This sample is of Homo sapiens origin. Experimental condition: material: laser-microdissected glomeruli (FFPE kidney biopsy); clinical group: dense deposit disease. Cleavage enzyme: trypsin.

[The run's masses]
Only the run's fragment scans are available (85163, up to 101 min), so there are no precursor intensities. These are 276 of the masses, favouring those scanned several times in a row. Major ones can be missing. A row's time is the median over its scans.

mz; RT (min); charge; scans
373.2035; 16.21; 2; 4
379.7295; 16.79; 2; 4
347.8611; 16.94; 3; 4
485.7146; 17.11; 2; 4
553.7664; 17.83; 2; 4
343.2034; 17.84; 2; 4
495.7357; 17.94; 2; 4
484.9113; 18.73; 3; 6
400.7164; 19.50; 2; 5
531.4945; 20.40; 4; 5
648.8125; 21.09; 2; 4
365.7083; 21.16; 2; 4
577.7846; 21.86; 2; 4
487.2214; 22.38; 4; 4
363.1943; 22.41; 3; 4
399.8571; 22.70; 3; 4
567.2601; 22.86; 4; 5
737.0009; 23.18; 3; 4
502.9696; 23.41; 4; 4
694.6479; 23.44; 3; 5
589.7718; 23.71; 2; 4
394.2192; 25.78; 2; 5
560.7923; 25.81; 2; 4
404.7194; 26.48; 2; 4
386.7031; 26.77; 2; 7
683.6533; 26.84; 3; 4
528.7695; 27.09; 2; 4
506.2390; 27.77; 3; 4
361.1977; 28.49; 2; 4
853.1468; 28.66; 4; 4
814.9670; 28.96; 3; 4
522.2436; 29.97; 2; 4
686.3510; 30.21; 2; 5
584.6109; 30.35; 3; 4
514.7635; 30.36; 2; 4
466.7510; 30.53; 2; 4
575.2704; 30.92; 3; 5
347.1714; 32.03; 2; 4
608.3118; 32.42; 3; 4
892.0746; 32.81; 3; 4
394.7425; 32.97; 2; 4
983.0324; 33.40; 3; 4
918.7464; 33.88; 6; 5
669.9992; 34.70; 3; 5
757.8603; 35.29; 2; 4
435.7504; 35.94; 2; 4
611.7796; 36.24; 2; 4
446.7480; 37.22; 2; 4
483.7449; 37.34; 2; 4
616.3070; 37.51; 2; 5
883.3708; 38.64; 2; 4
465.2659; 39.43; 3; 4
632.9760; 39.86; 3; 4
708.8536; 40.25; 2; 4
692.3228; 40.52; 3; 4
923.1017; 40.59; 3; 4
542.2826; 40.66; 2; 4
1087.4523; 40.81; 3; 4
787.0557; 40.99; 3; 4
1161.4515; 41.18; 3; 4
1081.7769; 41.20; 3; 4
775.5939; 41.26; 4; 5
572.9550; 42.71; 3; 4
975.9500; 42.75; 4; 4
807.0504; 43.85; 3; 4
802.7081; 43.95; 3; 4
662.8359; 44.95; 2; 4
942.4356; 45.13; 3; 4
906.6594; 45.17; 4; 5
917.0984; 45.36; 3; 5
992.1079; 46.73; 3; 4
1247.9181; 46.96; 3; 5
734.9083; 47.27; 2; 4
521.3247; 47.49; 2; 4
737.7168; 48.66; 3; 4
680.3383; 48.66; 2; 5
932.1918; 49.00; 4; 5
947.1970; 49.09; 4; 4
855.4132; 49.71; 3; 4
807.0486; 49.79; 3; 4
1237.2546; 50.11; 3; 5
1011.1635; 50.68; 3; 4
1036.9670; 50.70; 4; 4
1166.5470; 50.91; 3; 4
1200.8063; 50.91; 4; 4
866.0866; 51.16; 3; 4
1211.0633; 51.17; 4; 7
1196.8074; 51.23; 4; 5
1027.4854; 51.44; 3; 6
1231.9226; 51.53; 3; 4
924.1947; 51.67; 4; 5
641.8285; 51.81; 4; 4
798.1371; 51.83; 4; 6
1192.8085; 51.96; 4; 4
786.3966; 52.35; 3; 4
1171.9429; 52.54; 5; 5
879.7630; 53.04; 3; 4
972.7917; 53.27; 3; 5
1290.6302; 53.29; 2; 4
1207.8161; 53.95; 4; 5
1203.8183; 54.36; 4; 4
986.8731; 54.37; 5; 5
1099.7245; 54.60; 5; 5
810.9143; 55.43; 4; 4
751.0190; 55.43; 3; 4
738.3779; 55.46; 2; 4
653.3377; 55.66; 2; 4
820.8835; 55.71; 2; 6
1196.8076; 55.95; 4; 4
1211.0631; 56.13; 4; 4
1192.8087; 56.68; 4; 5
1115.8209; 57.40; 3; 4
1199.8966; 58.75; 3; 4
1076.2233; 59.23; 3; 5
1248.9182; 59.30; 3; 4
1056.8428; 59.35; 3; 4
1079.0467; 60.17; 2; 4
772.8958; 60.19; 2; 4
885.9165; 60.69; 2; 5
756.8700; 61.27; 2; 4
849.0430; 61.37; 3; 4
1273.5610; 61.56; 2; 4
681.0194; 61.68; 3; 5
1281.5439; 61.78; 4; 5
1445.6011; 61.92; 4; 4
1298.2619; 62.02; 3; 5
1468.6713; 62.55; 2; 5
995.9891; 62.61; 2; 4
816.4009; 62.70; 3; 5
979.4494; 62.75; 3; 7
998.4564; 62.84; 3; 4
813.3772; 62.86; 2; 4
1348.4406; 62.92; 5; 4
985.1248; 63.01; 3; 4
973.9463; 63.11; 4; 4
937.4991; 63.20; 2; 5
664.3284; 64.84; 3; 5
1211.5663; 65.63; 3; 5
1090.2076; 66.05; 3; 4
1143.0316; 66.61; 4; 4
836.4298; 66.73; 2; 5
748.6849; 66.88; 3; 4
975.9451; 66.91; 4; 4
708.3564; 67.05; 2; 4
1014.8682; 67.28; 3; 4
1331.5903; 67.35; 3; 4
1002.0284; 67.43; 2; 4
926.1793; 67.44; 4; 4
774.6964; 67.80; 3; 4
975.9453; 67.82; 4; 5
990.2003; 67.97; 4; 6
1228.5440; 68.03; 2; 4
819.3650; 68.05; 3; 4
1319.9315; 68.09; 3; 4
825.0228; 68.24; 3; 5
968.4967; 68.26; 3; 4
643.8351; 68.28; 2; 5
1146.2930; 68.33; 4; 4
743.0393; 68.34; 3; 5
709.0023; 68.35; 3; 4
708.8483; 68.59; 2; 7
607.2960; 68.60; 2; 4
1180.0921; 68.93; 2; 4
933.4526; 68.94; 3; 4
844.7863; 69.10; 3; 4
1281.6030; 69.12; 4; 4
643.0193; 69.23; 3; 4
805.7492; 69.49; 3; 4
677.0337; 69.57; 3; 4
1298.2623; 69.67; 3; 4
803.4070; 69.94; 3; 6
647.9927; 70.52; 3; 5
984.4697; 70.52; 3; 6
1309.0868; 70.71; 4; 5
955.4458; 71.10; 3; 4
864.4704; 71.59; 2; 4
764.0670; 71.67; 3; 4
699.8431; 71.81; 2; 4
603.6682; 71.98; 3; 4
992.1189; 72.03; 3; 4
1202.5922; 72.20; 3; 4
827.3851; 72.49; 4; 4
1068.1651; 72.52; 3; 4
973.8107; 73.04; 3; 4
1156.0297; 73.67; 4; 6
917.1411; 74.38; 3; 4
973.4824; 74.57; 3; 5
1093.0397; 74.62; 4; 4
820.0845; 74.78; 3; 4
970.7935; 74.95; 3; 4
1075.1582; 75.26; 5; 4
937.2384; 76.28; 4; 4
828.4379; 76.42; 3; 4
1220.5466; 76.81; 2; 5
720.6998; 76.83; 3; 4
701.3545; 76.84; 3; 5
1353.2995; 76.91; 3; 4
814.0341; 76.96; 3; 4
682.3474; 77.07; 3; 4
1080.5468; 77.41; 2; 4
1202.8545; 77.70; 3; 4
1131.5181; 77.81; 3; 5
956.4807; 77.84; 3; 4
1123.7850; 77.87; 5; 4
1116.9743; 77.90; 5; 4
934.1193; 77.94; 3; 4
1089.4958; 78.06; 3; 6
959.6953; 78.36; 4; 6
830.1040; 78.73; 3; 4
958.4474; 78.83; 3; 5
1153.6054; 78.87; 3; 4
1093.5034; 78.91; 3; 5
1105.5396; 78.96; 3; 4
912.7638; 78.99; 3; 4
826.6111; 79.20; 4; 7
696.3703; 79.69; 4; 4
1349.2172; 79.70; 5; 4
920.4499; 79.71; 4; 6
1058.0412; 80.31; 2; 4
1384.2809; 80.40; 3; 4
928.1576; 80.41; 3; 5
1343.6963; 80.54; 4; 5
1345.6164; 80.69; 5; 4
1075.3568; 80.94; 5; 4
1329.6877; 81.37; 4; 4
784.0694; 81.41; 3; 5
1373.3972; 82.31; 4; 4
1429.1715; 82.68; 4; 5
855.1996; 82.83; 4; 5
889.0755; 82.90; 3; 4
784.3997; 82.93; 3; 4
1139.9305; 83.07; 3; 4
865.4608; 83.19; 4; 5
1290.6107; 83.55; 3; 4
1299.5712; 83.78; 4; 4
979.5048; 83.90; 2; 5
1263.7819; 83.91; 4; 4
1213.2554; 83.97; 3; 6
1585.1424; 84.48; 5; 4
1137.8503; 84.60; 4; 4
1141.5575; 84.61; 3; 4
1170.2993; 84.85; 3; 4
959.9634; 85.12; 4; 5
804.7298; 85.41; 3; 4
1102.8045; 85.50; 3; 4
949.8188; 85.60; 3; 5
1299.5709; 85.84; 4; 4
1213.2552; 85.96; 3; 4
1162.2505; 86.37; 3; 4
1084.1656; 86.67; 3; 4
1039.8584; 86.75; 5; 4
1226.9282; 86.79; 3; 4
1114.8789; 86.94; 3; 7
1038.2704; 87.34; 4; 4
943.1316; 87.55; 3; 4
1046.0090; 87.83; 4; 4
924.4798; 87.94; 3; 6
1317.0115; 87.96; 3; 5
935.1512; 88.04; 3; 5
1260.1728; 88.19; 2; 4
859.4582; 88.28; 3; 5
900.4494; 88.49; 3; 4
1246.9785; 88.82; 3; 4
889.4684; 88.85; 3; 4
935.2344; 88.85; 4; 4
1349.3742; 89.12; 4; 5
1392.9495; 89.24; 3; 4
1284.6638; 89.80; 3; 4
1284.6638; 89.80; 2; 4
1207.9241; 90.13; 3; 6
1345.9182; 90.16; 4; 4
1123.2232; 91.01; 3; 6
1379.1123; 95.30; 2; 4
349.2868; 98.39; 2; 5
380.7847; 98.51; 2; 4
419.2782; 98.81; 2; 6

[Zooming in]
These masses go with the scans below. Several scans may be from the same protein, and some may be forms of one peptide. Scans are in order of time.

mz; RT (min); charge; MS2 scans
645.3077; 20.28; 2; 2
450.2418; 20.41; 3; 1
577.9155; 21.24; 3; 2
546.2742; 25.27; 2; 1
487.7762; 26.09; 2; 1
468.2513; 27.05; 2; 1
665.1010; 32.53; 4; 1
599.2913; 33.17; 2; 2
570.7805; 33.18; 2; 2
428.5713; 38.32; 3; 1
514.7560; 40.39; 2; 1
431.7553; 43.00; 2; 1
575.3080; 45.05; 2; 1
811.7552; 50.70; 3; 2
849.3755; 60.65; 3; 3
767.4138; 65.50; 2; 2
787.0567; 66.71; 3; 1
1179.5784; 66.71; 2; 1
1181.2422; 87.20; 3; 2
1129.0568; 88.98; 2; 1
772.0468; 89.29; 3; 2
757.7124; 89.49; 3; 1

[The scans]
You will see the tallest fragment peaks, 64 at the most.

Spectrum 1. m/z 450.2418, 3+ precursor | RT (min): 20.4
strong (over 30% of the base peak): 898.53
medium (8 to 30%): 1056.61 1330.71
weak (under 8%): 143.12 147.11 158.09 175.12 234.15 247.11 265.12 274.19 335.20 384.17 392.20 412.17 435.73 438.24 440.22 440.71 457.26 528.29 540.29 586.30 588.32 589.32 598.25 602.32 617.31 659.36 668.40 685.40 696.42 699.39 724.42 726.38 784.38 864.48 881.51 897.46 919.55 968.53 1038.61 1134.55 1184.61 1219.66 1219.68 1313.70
Peak identities: y1 +K = 147.11, y2 +S = 234.15, y3 +T = 335.20, y8 = 919.55, y9 +H = 1056.61, y10 +Y = 1219.66, y9-H2O = 1038.61, b3-H2O = 412.17, b6-H2O = 784.38, b7-H2O = 897.46, b10-H2O = 1184.61, a2 = 265.12
First choice: EYHTEK(me)LVTSK
P(correct): 70%
Also possible: EYHTE(me)KLVTSK, 15%
Protein: Fibrinogen alpha chain (FGA, P02671)

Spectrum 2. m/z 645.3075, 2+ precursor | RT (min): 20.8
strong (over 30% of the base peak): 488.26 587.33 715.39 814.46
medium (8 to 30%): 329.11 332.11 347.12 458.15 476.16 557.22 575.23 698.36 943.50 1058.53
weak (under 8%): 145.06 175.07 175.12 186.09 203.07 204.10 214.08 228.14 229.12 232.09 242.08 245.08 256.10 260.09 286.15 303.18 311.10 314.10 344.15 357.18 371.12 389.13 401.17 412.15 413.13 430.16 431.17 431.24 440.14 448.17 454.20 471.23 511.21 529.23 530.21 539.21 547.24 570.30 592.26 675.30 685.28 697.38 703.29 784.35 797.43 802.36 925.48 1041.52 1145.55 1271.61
Peak identities: y1 +R = 175.12, y2 +Q = 303.18, y3 +Q = 431.24, y4 +G = 488.26, y5 +V = 587.33, y6 +Q = 715.39, y7 +V = 814.46, y8 +E = 943.50, y9 +D = 1058.53, y10 +S = 1145.55, b2 +SG = 145.06, b3 +S = 232.09, b4 +D = 347.12, b5 +E = 476.16, b6 +V = 575.23, b7 +Q = 703.29, b8 +V = 802.36, y2-NH3 = 286.15, y4-NH3 = 471.23, y5-NH3 = 570.30, y6-NH3 = 698.36, y7-NH3 = 797.43, y8-H2O = 925.48, b3-H2O = 214.08, b4-H2O = 329.11, b5-H2O = 458.15, b6-H2O = 557.22, b7-H2O = 685.28, b8-H2O = 784.35, a3 = 204.10, a5 = 448.17, a6 = 547.24, a7 = 675.30, SD-CO internal = 175.07, GQ internal = 186.09, SD internal = 203.07, VQ internal = 228.14, EV internal = 229.12, GSD-H2O internal = 242.08, DE internal = 245.08, GSD internal = 260.09, SDE-H2O internal = 314.10, SDE internal = 332.11, DEV internal = 344.15, EVQ internal = 357.18, GSDE internal = 389.13
First choice: SGSDEVQVGQQR
P(correct): 99%
Also possible: none close
Protein: Complement C3 (C3, P01024)

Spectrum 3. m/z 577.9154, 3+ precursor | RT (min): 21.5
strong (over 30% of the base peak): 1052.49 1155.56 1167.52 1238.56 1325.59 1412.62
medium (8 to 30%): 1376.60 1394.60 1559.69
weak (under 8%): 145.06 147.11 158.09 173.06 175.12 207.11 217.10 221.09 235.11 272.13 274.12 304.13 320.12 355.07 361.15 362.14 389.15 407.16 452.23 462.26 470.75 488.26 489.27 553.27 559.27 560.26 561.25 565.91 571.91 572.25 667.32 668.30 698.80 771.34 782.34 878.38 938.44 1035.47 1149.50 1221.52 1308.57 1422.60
Peak identities: y1 +R = 175.12, y3 +YN = 452.23, y4 +T = 553.27, y5 +N = 667.32, y6 +D = 782.34, y7 +R = 938.44, y8 +N = 1052.49, y9 +N(deam) = 1167.52, y10 +A = 1238.56, y11 +S = 1325.59, y12 +S = 1412.62, y13 +F = 1559.69, b2 +GD = 173.06, b3 +F = 320.12, b4 +S = 407.16, y1-NH3 = 158.09, y8-NH3 = 1035.47, y9-H2O = 1149.50, y10-NH3 = 1221.52, y11-NH3 = 1308.57, y12-H2O = 1394.60, y13-H2O^2+ = 771.34, b4-H2O = 389.15, a2 = 145.06, precursor-H2O^3+ = 571.91, precursor-NH3^3+ = 572.25, FS-CO internal = 207.11, FS-H2O internal = 217.10, FS internal = 235.11
First choice: GDFSSAN(deam)NRDNTYNR
P(correct): 95%
Also possible: none close
Protein: Fibrinogen alpha chain (FGA, P02671)

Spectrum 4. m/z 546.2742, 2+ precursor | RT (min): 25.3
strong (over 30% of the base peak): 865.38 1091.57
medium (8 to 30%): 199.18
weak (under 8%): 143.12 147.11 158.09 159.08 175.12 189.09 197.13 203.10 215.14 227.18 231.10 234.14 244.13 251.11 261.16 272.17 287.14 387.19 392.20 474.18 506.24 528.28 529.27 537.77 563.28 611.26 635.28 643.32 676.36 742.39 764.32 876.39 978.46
Peak identities: y1 +K = 147.11, y2 +N = 261.16, y3 +M = 392.20, y4 +N = 506.24, y5 +E = 635.28, y6 +E = 764.32, y7 +T = 865.38, y8 +I = 978.46, b2 +II = 227.18, y2-NH3 = 244.13, a2 = 199.18, precursor-NH3^2+ = 537.77
First choice: IITEENMNK
P(correct): 99%
Also possible: none close
Protein: Complement factor H-related protein 3 (CFHR3, Q02985) (or a close relative)

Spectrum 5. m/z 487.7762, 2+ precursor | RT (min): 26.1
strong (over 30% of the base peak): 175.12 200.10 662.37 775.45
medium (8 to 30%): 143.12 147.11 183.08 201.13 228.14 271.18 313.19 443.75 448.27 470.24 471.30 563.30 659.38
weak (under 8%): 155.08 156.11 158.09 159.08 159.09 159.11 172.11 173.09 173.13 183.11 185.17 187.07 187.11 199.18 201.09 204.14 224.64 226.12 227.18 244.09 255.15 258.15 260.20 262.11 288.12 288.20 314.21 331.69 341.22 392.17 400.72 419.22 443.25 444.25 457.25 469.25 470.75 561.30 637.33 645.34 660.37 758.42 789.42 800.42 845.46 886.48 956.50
Peak identities: y1 +R = 175.12, y3 +MK(me) = 448.27, y4 +D = 563.30, y5 +V = 662.37, y5^2+ = 331.69, y6 +L = 775.45, b2 +AQ = 200.10, b3 +L = 313.19, y1-NH3 = 158.09, y5-NH3 = 645.34, y6-NH3 = 758.42, y7-NH3 = 886.48, y7-H2O^2+ = 443.25, y7-NH3^2+ = 443.75, b2-NH3 = 183.08, a2 = 172.11, QLV internal = 341.22
First choice: AQLVDMK(me)R
P(correct): 85%
Also possible: something else, 15%
Protein: Fibrinogen alpha chain (FGA, P02671)

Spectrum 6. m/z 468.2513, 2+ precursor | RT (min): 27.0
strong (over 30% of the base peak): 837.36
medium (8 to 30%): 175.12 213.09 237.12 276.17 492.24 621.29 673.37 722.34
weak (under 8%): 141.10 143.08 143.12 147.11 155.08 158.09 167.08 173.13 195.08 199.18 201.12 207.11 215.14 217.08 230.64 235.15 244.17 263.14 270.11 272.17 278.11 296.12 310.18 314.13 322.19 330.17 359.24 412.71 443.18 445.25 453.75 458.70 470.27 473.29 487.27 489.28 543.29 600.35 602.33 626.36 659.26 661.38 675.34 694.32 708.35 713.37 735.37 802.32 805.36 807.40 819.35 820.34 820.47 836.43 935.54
Peak identities: y1 +R = 175.12, y3 +AI = 359.24, y4 +N = 473.29, y5 +E = 602.33, y6 +A = 673.37, y7 +Y = 836.43, b2 +VY = 263.14, y1-NH3 = 158.09, a2 = 235.15
First choice: VYAENAIR
P(correct): 90%
Also possible: none close
Protein: Charged multivesicular body protein 1a (CHMP1A, Q9HD42)

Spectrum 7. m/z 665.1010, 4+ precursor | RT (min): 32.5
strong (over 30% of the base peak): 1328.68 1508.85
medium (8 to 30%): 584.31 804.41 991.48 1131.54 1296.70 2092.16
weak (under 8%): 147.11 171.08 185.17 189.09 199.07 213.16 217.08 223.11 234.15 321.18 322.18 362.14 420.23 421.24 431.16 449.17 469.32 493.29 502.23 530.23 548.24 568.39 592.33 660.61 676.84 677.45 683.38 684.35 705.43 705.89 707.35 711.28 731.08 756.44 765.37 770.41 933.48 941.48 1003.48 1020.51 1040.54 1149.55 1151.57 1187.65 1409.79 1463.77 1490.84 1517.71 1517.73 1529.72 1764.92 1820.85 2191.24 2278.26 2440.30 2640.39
Peak identities: nothing assigned
First choice: no peptide assigned

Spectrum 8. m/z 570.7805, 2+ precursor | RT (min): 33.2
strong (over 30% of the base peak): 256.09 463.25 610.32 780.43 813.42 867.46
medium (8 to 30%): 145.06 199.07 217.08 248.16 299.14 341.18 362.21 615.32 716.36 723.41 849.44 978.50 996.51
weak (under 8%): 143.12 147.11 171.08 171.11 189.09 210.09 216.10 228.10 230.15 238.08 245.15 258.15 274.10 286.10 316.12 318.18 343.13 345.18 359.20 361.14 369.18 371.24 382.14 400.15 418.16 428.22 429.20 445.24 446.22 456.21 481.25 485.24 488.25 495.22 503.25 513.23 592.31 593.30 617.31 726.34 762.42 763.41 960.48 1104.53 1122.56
Peak identities: y1 +K = 147.11, y2 +T = 248.16, y3 +N = 362.21, y4 +T = 463.25, y5 +F = 610.32, y6 +I = 723.41, y7 +G = 780.43, y8 +S = 867.46, y9 +E = 996.51, b2 +GS = 145.06, b3 +E = 274.10, b4 +S = 361.14, b5 +G = 418.16, y2-H2O = 230.15, y3-NH3 = 345.18, y4-H2O = 445.24, y5-H2O = 592.31, y5-NH3 = 593.30, y7-H2O = 762.42, y7-NH3 = 763.41, y8-H2O = 849.44, y9-H2O = 978.50, b3-H2O = 256.09, b4-H2O = 343.13, b5-H2O = 400.15, b6-H2O = 513.23, GI-CO internal = 143.12, GI internal = 171.11, SE-CO internal = 189.09, SE-H2O internal = 199.07, TN internal = 216.10, SE internal = 217.08, SGI internal = 258.15, GIF internal = 318.18
First choice: GSESGIFTNTK
P(correct): 99%
Also possible: none close
Protein: Fibrinogen alpha chain (FGA, P02671)

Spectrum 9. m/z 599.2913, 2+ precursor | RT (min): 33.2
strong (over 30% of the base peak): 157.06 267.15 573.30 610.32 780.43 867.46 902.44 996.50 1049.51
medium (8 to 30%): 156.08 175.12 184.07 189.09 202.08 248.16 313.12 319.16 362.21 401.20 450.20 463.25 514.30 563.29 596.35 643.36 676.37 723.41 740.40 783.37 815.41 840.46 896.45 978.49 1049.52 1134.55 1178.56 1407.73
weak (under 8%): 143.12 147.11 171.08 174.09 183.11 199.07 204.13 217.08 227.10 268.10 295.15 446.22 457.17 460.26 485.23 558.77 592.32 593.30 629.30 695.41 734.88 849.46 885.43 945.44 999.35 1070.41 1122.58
Compared with scan 8, the neutral mass is about 57.02 Da heavier. Recurring here: that scan's y2, y3, y4, y5, y6, y7, y8 and y9. Shifted by that mass: that scan's b2 to 202.08.
Peak identities: y1 +K = 147.11, y2 +T = 248.16, y3 +N = 362.21, y4 +T = 463.25, y5 +F = 610.32, y6 +I = 723.41, y7 +G = 780.43, y8 +S = 867.46, y9 +E = 996.50, b2 +(cam)-GS = 202.08, y4-NH3 = 446.22, y5-H2O = 592.32, y5-NH3 = 593.30, y8-H2O = 849.46, y9-H2O = 978.49, b2-H2O = 184.07, b3-H2O = 313.12, b5-H2O = 457.17, a2 = 174.09
First choice: (cam)-GSESGIFTNTK
P(correct): 70%
Also possible: something else, 30%
Protein: Fibrinogen alpha chain (FGA, P02671), if the peptide is right

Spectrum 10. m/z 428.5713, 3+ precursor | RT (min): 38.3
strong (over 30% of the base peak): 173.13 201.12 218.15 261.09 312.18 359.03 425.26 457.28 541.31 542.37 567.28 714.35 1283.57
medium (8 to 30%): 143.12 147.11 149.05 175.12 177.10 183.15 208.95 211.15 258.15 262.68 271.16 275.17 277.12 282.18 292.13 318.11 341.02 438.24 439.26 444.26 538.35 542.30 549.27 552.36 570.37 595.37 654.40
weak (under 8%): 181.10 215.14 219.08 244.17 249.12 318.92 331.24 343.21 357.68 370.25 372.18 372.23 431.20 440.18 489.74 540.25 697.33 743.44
Peak identities: y1 +K = 147.11, y2 +Q = 275.17, y3 +Y = 438.24, y4 +E = 567.28, y5 +F = 714.35, y5^2+ = 357.68, b3 +LK(me)N = 370.25, b4 +S = 457.28, b5 +L = 570.37, y2-NH3 = 258.15, y4-H2O = 549.27, b5-H2O = 552.36, a5 = 542.37, FEY internal = 440.18
First choice: LK(me)NSLFEYQK
P(correct): 85%
Also possible: something else, 15%
Protein: Fibrinogen alpha chain (FGA, P02671)

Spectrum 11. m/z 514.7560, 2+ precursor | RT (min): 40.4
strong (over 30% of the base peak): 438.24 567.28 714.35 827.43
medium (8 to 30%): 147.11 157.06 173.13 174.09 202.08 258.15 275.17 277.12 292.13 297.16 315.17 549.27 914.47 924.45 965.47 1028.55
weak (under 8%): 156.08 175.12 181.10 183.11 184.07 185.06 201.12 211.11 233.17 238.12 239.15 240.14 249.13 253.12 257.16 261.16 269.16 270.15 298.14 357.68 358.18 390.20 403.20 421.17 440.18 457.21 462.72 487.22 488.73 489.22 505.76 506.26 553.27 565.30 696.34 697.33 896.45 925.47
Relative to scan 10, this peptide measures about 255.19 Da lighter. The peaks in common include that scan's y1, y2, y3, y4, y5 and y5^2+. Moved by the same mass: scan 10's b4 to 202.08 (b2 here), b5 to 315.17 (b3 here).
Peak identities: y1 +K = 147.11, y2 +Q = 275.17, y3 +Y = 438.24, y4 +E = 567.28, y5 +F = 714.35, y5^2+ = 357.68, y6 +L = 827.43, y7 +S = 914.47, b2 +NS = 202.08, b3 +L = 315.17, y2-H2O = 257.16, y2-NH3 = 258.15, y4-H2O = 549.27, y5-H2O = 696.34, y5-NH3 = 697.33, y7-H2O = 896.45, b2-H2O = 184.07, b2-NH3 = 185.06, b3-H2O = 297.16, b3-NH3 = 298.14, a2 = 174.09, SL-CO internal = 173.13, SL-H2O internal = 183.11, SL internal = 201.12, LF-CO internal = 233.17, FE-CO internal = 249.13, LF internal = 261.16, FE internal = 277.12, YQ internal = 292.13, LFE internal = 390.20, EYQ internal = 421.17, FEY internal = 440.18, LFEY internal = 553.27
First choice: NSLFEYQK
P(correct): 99%
Also possible: none close
Protein: Fibrinogen alpha chain (FGA, P02671)

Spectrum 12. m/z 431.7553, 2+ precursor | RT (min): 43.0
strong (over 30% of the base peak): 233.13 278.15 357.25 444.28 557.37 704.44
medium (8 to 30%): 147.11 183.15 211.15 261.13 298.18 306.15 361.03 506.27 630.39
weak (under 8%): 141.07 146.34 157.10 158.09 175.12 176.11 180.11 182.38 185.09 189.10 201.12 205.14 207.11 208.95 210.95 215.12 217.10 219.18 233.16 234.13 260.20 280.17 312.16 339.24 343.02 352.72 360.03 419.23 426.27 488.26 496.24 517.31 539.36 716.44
Peak identities: y1 +K = 147.11, y2 +I = 260.20, y3 +P = 357.25, y4 +S = 444.28, y5 +I = 557.37, y6 +F = 704.44, y6^2+ = 352.72, b2 +(cam)-TF = 306.15, b3 +I = 419.23, b4 +S = 506.27, y3-H2O = 339.24, y4-H2O = 426.27, y5-H2O = 539.36, b4-H2O = 488.26, a2 = 278.15, SP-CO internal = 157.10, PI-CO internal = 183.15, SP internal = 185.09, IS internal = 201.12, PI internal = 211.15, ISP-H2O internal = 280.17, ISP internal = 298.18
First choice: (cam)-TFISPIK
P(correct): 85%
Also possible: something else, 15%
Protein: Complement C3 (C3, P01024)

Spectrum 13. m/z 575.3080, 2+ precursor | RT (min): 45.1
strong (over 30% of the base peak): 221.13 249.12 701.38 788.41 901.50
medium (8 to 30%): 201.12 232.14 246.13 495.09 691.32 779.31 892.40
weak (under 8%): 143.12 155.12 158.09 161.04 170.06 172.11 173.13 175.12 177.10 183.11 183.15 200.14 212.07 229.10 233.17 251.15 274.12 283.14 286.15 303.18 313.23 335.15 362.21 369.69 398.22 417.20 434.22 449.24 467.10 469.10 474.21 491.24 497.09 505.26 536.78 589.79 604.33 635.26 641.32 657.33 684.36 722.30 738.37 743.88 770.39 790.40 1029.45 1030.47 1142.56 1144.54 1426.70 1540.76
Peak identities: y1 +R = 175.12, y2 +C(cam) = 335.15, y3 +K(fo) = 491.24, y4 +I = 604.33, y5 +P = 701.38, y6 +S = 788.41, y7 +I = 901.50, b2 +TF = 249.12, b3 +I = 362.21, b4 +S = 449.24, y1-NH3 = 158.09, y3-NH3 = 474.21, y5-NH3 = 684.36, a2 = 221.13, IS-CO internal = 173.13, IS-H2O internal = 183.11, IS internal = 201.12
First choice: TFISPIK(fo)C(cam)R
P(correct): 90%
Also possible: none close
Protein: Complement C3 (C3, P01024)

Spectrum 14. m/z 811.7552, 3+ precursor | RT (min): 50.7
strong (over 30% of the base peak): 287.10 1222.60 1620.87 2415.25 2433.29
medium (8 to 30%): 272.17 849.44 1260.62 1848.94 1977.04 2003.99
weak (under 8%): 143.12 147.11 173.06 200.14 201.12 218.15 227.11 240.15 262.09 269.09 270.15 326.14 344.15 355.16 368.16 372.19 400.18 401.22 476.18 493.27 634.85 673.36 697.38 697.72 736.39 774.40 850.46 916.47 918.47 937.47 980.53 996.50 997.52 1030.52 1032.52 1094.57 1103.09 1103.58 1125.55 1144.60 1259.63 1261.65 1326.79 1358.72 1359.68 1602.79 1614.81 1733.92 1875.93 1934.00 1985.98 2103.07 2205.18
Peak identities: y1 +K = 147.11, y2 +A = 218.15, y11 = 1326.79, y14 +YED = 1733.92, y15 +D = 1848.94, y16 +K = 1977.04, y17^3+ +L = 697.38, y18 +D = 2205.18, y18^2+ = 1103.09, b3 +EVD = 344.15, b15 = 1875.93, b16 +Q = 2003.99, b17 +V = 2103.07, y2-H2O = 200.14, y15-NH3^2+ = 916.47, y16-NH3^2+ = 980.53, y18-NH3^2+ = 1094.57, b3-H2O = 326.14, b16-H2O = 1985.98, a2 = 201.12, precursor = 2433.29
First choice: EVDLKDYEDQQK(me)QLEQVIAK
P(correct): 65%
Also possible: EVDLKDYEDQQKQLE(me)QVIAK, 15%; something else, 20%
Protein: Fibrinogen alpha chain (FGA, P02671), if the peptide is right

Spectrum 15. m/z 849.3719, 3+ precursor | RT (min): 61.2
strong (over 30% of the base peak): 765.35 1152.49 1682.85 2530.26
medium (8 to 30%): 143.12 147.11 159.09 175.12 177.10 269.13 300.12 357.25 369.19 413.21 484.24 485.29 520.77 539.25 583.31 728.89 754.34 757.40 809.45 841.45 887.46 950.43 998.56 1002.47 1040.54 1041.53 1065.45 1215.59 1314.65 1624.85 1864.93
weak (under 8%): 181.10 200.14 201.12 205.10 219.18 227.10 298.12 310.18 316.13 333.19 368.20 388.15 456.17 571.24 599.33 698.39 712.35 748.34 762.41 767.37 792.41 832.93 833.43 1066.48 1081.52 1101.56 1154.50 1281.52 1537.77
Peak identities: nothing assigned
First choice: no confident match

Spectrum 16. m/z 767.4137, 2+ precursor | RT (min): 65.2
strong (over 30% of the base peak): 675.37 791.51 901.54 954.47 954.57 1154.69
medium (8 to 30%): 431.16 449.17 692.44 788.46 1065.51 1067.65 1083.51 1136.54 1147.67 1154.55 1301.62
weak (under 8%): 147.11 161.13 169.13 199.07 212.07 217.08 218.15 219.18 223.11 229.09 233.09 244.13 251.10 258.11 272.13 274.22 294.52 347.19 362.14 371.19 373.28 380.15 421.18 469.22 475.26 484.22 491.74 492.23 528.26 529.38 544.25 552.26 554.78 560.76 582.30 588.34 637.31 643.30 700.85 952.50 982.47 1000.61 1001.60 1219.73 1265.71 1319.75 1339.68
Peak identities: y1 +K = 147.11, y4 +K(ac)VL = 529.38, y5 +Y = 692.44, y6 +V = 791.51, y7 +Y = 954.57, y8 +I = 1067.65, y9 +S = 1154.69, b2 +ES = 217.08, b3 +Y = 380.15, b2-H2O = 199.07, b3-H2O = 362.14, b4-H2O = 449.17
First choice: ESYSIYVYK(ac)VLK
P(correct): 50%
Also possible: ESYSIYVYKVLK(ac), 40%
Protein: Histone H2B type 1-J (H2BC11, P06899) (or a close relative)

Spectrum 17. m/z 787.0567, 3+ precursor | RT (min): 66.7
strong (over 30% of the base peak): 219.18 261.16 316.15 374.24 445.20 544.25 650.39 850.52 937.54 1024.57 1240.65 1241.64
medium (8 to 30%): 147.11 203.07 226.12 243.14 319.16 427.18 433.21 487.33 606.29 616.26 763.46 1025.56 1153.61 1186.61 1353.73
Peak identities: y1 +K = 147.11, y2 +N = 261.16, y3 +L = 374.24, y4 +I = 487.33, y5 +Y = 650.39, y7 +SI = 850.52, y8 +S = 937.54, y9 +S = 1024.57, y10 +E = 1153.61, y11 +S = 1240.65, y12 +I = 1353.73, b2 +SD = 203.07, b3 +I = 316.15, b4 +E = 445.20, b4-H2O = 427.18, IE internal = 243.14, N(deam)GFI internal = 433.21
First choice: SDIEIEN(deam)GFISESSSIYILNK
P(correct): 90%
Also possible: none close
Protein: Complement factor H-related protein 3 (CFHR3, Q02985) (or a close relative)

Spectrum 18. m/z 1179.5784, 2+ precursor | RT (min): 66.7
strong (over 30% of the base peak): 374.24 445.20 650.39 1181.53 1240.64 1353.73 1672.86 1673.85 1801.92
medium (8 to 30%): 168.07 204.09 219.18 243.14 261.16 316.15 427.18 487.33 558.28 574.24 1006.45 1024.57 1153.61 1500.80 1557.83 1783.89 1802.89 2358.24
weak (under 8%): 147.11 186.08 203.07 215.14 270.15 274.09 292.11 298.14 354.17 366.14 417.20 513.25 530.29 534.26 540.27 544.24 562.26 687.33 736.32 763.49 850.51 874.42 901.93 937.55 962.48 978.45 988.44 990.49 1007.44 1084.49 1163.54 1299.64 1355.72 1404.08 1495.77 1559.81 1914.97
Relative to scan 17, the neutral mass is about 1.01 Da lighter. Recurring here: scan 17's y4, y5, y7, y8, y9, y10, y11 and y12.
Peak identities: y1 +K = 147.11, y2 +N = 261.16, y3 +L = 374.24, y4 +I = 487.33, y5 +Y = 650.39, y6 +I = 763.49, y7 +S = 850.51, y8 +S = 937.55, y9 +S = 1024.57, y10 +E = 1153.61, y11 +S = 1240.64, y12 +I = 1353.73, y13 +F = 1500.80, y14 +G = 1557.83, b2 +SD = 203.07, b3 +I = 316.15, b4 +E = 445.20, b5 +I = 558.28, b6 +E = 687.33, y16-NH3 = 1783.89, b3-H2O = 298.14, b4-H2O = 427.18, b5-H2O = 540.27, b9-NH3 = 988.44, a4 = 417.20, a5 = 530.29, IE-CO internal = 215.14, IE internal = 243.14
First choice: SDIEIENGFISESSSIYILNK
P(correct): 90%
Also possible: none close
Protein: Complement factor H-related protein 3 (CFHR3, Q02985) (or a close relative)

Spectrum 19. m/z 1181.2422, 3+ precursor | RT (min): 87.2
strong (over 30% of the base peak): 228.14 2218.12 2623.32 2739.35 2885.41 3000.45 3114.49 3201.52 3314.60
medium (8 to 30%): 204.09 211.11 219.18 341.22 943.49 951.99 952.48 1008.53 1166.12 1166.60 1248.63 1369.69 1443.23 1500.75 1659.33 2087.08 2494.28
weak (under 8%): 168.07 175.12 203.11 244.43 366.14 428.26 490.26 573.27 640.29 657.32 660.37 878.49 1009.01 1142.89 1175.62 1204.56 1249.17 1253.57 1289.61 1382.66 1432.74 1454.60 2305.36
Peak identities: y1 +R = 175.12, y8 = 943.49, y12 = 1289.61, y17^2+ = 951.99, y18^2+ +I = 1008.53, y19 +A = 2087.08, y20 +M = 2218.12, y21^2+ +I = 1166.12, y22 +Y = 2494.28, y23 +E = 2623.32, y24^2+ +D = 1369.69, y25 +F = 2885.41, y25^2+ = 1443.23, y26 +D = 3000.45, y26^2+ = 1500.75, y27 +N = 3114.49, y28 +S = 3201.52, y29 +L = 3314.60, b2 +VQ = 228.14, b3 +L = 341.22, b4 +S = 428.26, b6 +ND = 657.32, b2-NH3 = 211.11, b6-NH3 = 640.29
First choice: VQLSNDFDEYIMAIEQTIK(me)SGSDEVQVGQQR
P(correct): 70%
Also possible: VQLSNDFDEYIMAIE(me)QTIKSGSDEVQVGQQR, 15%
Protein: Complement C3 (C3, P01024)

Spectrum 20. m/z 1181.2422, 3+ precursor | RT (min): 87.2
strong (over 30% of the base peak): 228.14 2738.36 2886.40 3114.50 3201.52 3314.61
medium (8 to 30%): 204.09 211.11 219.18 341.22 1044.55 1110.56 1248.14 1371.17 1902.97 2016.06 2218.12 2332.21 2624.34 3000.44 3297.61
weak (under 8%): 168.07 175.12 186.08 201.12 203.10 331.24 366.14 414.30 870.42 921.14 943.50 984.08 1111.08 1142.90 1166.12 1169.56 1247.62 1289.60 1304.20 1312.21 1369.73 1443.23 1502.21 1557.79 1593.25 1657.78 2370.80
Peak identities: y1 +R = 175.12, y8 = 943.50, y12 = 1289.60, y17 = 1902.97, y18 +I = 2016.06, y20 +MA = 2218.12, y21^2+ +I = 1166.12, y22^2+ +Y = 1247.62, y24 +DE = 2738.36, y25^2+ +F = 1443.23, y26 +D = 3000.44, y27 +N = 3114.50, y28 +S = 3201.52, y29 +L = 3314.61, y29^2+ = 1657.78, b2 +VQ = 228.14, b3 +L = 341.22, y29-NH3 = 3297.61, b2-NH3 = 211.11, LS internal = 201.12
First choice: VQLSNDFDEYIMAIEQTIK(me)SGSDEVQVGQQR
P(correct): 30%
Also possible: VQLSNDFDEYIMAIE(me)QTIKSGSDEVQVGQQR, 5%; something else, 65%
Protein: Complement C3 (C3, P01024), if the peptide is right

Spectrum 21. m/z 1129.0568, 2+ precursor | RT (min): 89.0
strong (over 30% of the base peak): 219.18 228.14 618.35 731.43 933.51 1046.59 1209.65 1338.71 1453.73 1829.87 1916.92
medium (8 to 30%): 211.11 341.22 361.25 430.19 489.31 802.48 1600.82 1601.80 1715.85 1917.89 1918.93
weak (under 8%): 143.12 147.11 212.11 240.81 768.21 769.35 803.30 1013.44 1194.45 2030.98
Peak identities: y1 +K = 147.11, y3 +TI = 361.25, y4 +Q = 489.31, y5 +E = 618.35, y6 +I = 731.43, y7 +A = 802.48, y8 +M = 933.51, y9 +I = 1046.59, y10 +Y = 1209.65, y11 +E = 1338.71, y12 +D = 1453.73, y14 +DF = 1715.85, y15 +N = 1829.87, y16 +S = 1916.92, b2 +VQ = 228.14, b3 +L = 341.22, b2-NH3 = 211.11, LSND internal = 430.19
First choice: VQLSNDFDEYIMAIEQTIK
P(correct): 99%
Also possible: none close
Protein: Complement C3 (C3, P01024)

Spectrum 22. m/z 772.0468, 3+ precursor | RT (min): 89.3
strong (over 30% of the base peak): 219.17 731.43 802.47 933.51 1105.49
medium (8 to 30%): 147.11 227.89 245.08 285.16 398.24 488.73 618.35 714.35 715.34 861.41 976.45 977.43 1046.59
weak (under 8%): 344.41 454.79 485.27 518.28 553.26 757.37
Relative to scan 21, this peptide measures about 57.02 Da heavier. Shared peaks include scan 21's y1, y5, y6, y7, y8 and y9. Moved by the same mass: that scan's b2 to 285.16, b3 to 398.24.
Peak identities: y1 +K = 147.11, y5 = 618.35, y6 +I = 731.43, y7 +A = 802.47, y8 +M = 933.51, y9 +I = 1046.59, b2 +(cam)-VQ = 285.16, b3 +L = 398.24, b4 +S = 485.27, b6 +ND = 714.35, b7 +F = 861.41, b8 +D = 976.45, b9 +E = 1105.49, DE internal = 245.08
First choice: (cam)-VQLSNDFDEYIMAIEQTIK
P(correct): 75%
Also possible: something else, 25%
Protein: Complement C3 (C3, P01024), if the peptide is right

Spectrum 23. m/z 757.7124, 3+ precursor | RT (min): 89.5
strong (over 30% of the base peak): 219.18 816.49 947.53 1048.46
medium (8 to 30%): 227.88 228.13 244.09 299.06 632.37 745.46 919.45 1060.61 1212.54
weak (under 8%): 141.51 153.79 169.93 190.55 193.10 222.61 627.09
Peak identities: y5 = 632.37, y6 +I = 745.46, y7 +A = 816.49, y8 +M = 947.53, y9 +I = 1060.61, b2 +VQ = 228.13, b9 = 1048.46
First choice: VQLSNDFDEYIMAIE(me)QTIK
P(correct): 25%
Also possible: VQLSNDFDEYIMAIEQTIK(me), 10%; something else, 65%
Protein: Complement C3 (C3, P01024), if the peptide is right

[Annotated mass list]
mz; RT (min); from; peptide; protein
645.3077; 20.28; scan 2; SGSDEVQVGQQR; C3
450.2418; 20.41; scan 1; EYHTEK(me)LVTSK (site uncertain); FGA
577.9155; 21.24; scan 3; GDFSSAN(deam)NRDNTYNR; FGA
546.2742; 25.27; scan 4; IITEENMNK; CFHR3 (or a close relative)
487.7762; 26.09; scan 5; AQLVDMK(me)R; FGA
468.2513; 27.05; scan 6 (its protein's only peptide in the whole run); VYAENAIR; CHMP1A (rests on one peptide)
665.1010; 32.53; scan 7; unassigned; -
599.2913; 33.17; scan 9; (cam)-GSESGIFTNTK (uncertain); FGA, if the peptide is right
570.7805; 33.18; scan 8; GSESGIFTNTK; FGA
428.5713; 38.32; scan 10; LK(me)NSLFEYQK; FGA
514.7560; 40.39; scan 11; NSLFEYQK; FGA
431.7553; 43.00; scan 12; (cam)-TFISPIK; C3
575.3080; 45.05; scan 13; TFISPIK(fo)C(cam)R; C3
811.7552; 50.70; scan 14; EVDLKDYEDQQK(me)QLEQVIAK (uncertain); FGA, if the peptide is right
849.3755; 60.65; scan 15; unassigned; -
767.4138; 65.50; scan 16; ESYSIYVYK(ac)VLK (site uncertain); H2BC11 (or a close relative)
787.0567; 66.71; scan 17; SDIEIEN(deam)GFISESSSIYILNK; CFHR3 (or a close relative)
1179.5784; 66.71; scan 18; SDIEIENGFISESSSIYILNK; CFHR3 (or a close relative)
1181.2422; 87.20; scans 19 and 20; VQLSNDFDEYIMAIEQTIK(me)SGSDEVQVGQQR (site uncertain); C3
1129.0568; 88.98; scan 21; VQLSNDFDEYIMAIEQTIK; C3
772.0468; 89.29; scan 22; (cam)-VQLSNDFDEYIMAIEQTIK (uncertain); C3, if the peptide is right
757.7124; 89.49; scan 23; VQLSNDFDEYIMAIE(me)QTIK (only a guess); C3, if the peptide is right

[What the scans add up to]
- Scans 1, 3, 5, 8, 10 and 11: 6 peptides of Fibrinogen alpha chain (FGA, P02671). These scans cover residues 88-97, 115-129, 161-168, 427-437 and 548-558 of its 866 residues. Scans 9 and 14 may belong here too.
- Scans 2, 12, 13, 19 and 21: 5 peptides of Complement C3 (C3, P01024). These scans cover residues 1552-1591 of its 1663 residues. Scans 20, 22 and 23 may belong here too.
- Scans 4, 17 and 18: 2 peptides of Complement factor H-related protein 3 (CFHR3, Q02985). These scans cover residues 149-169 and 269-277 of its 330 residues. Each could also come from a close relative.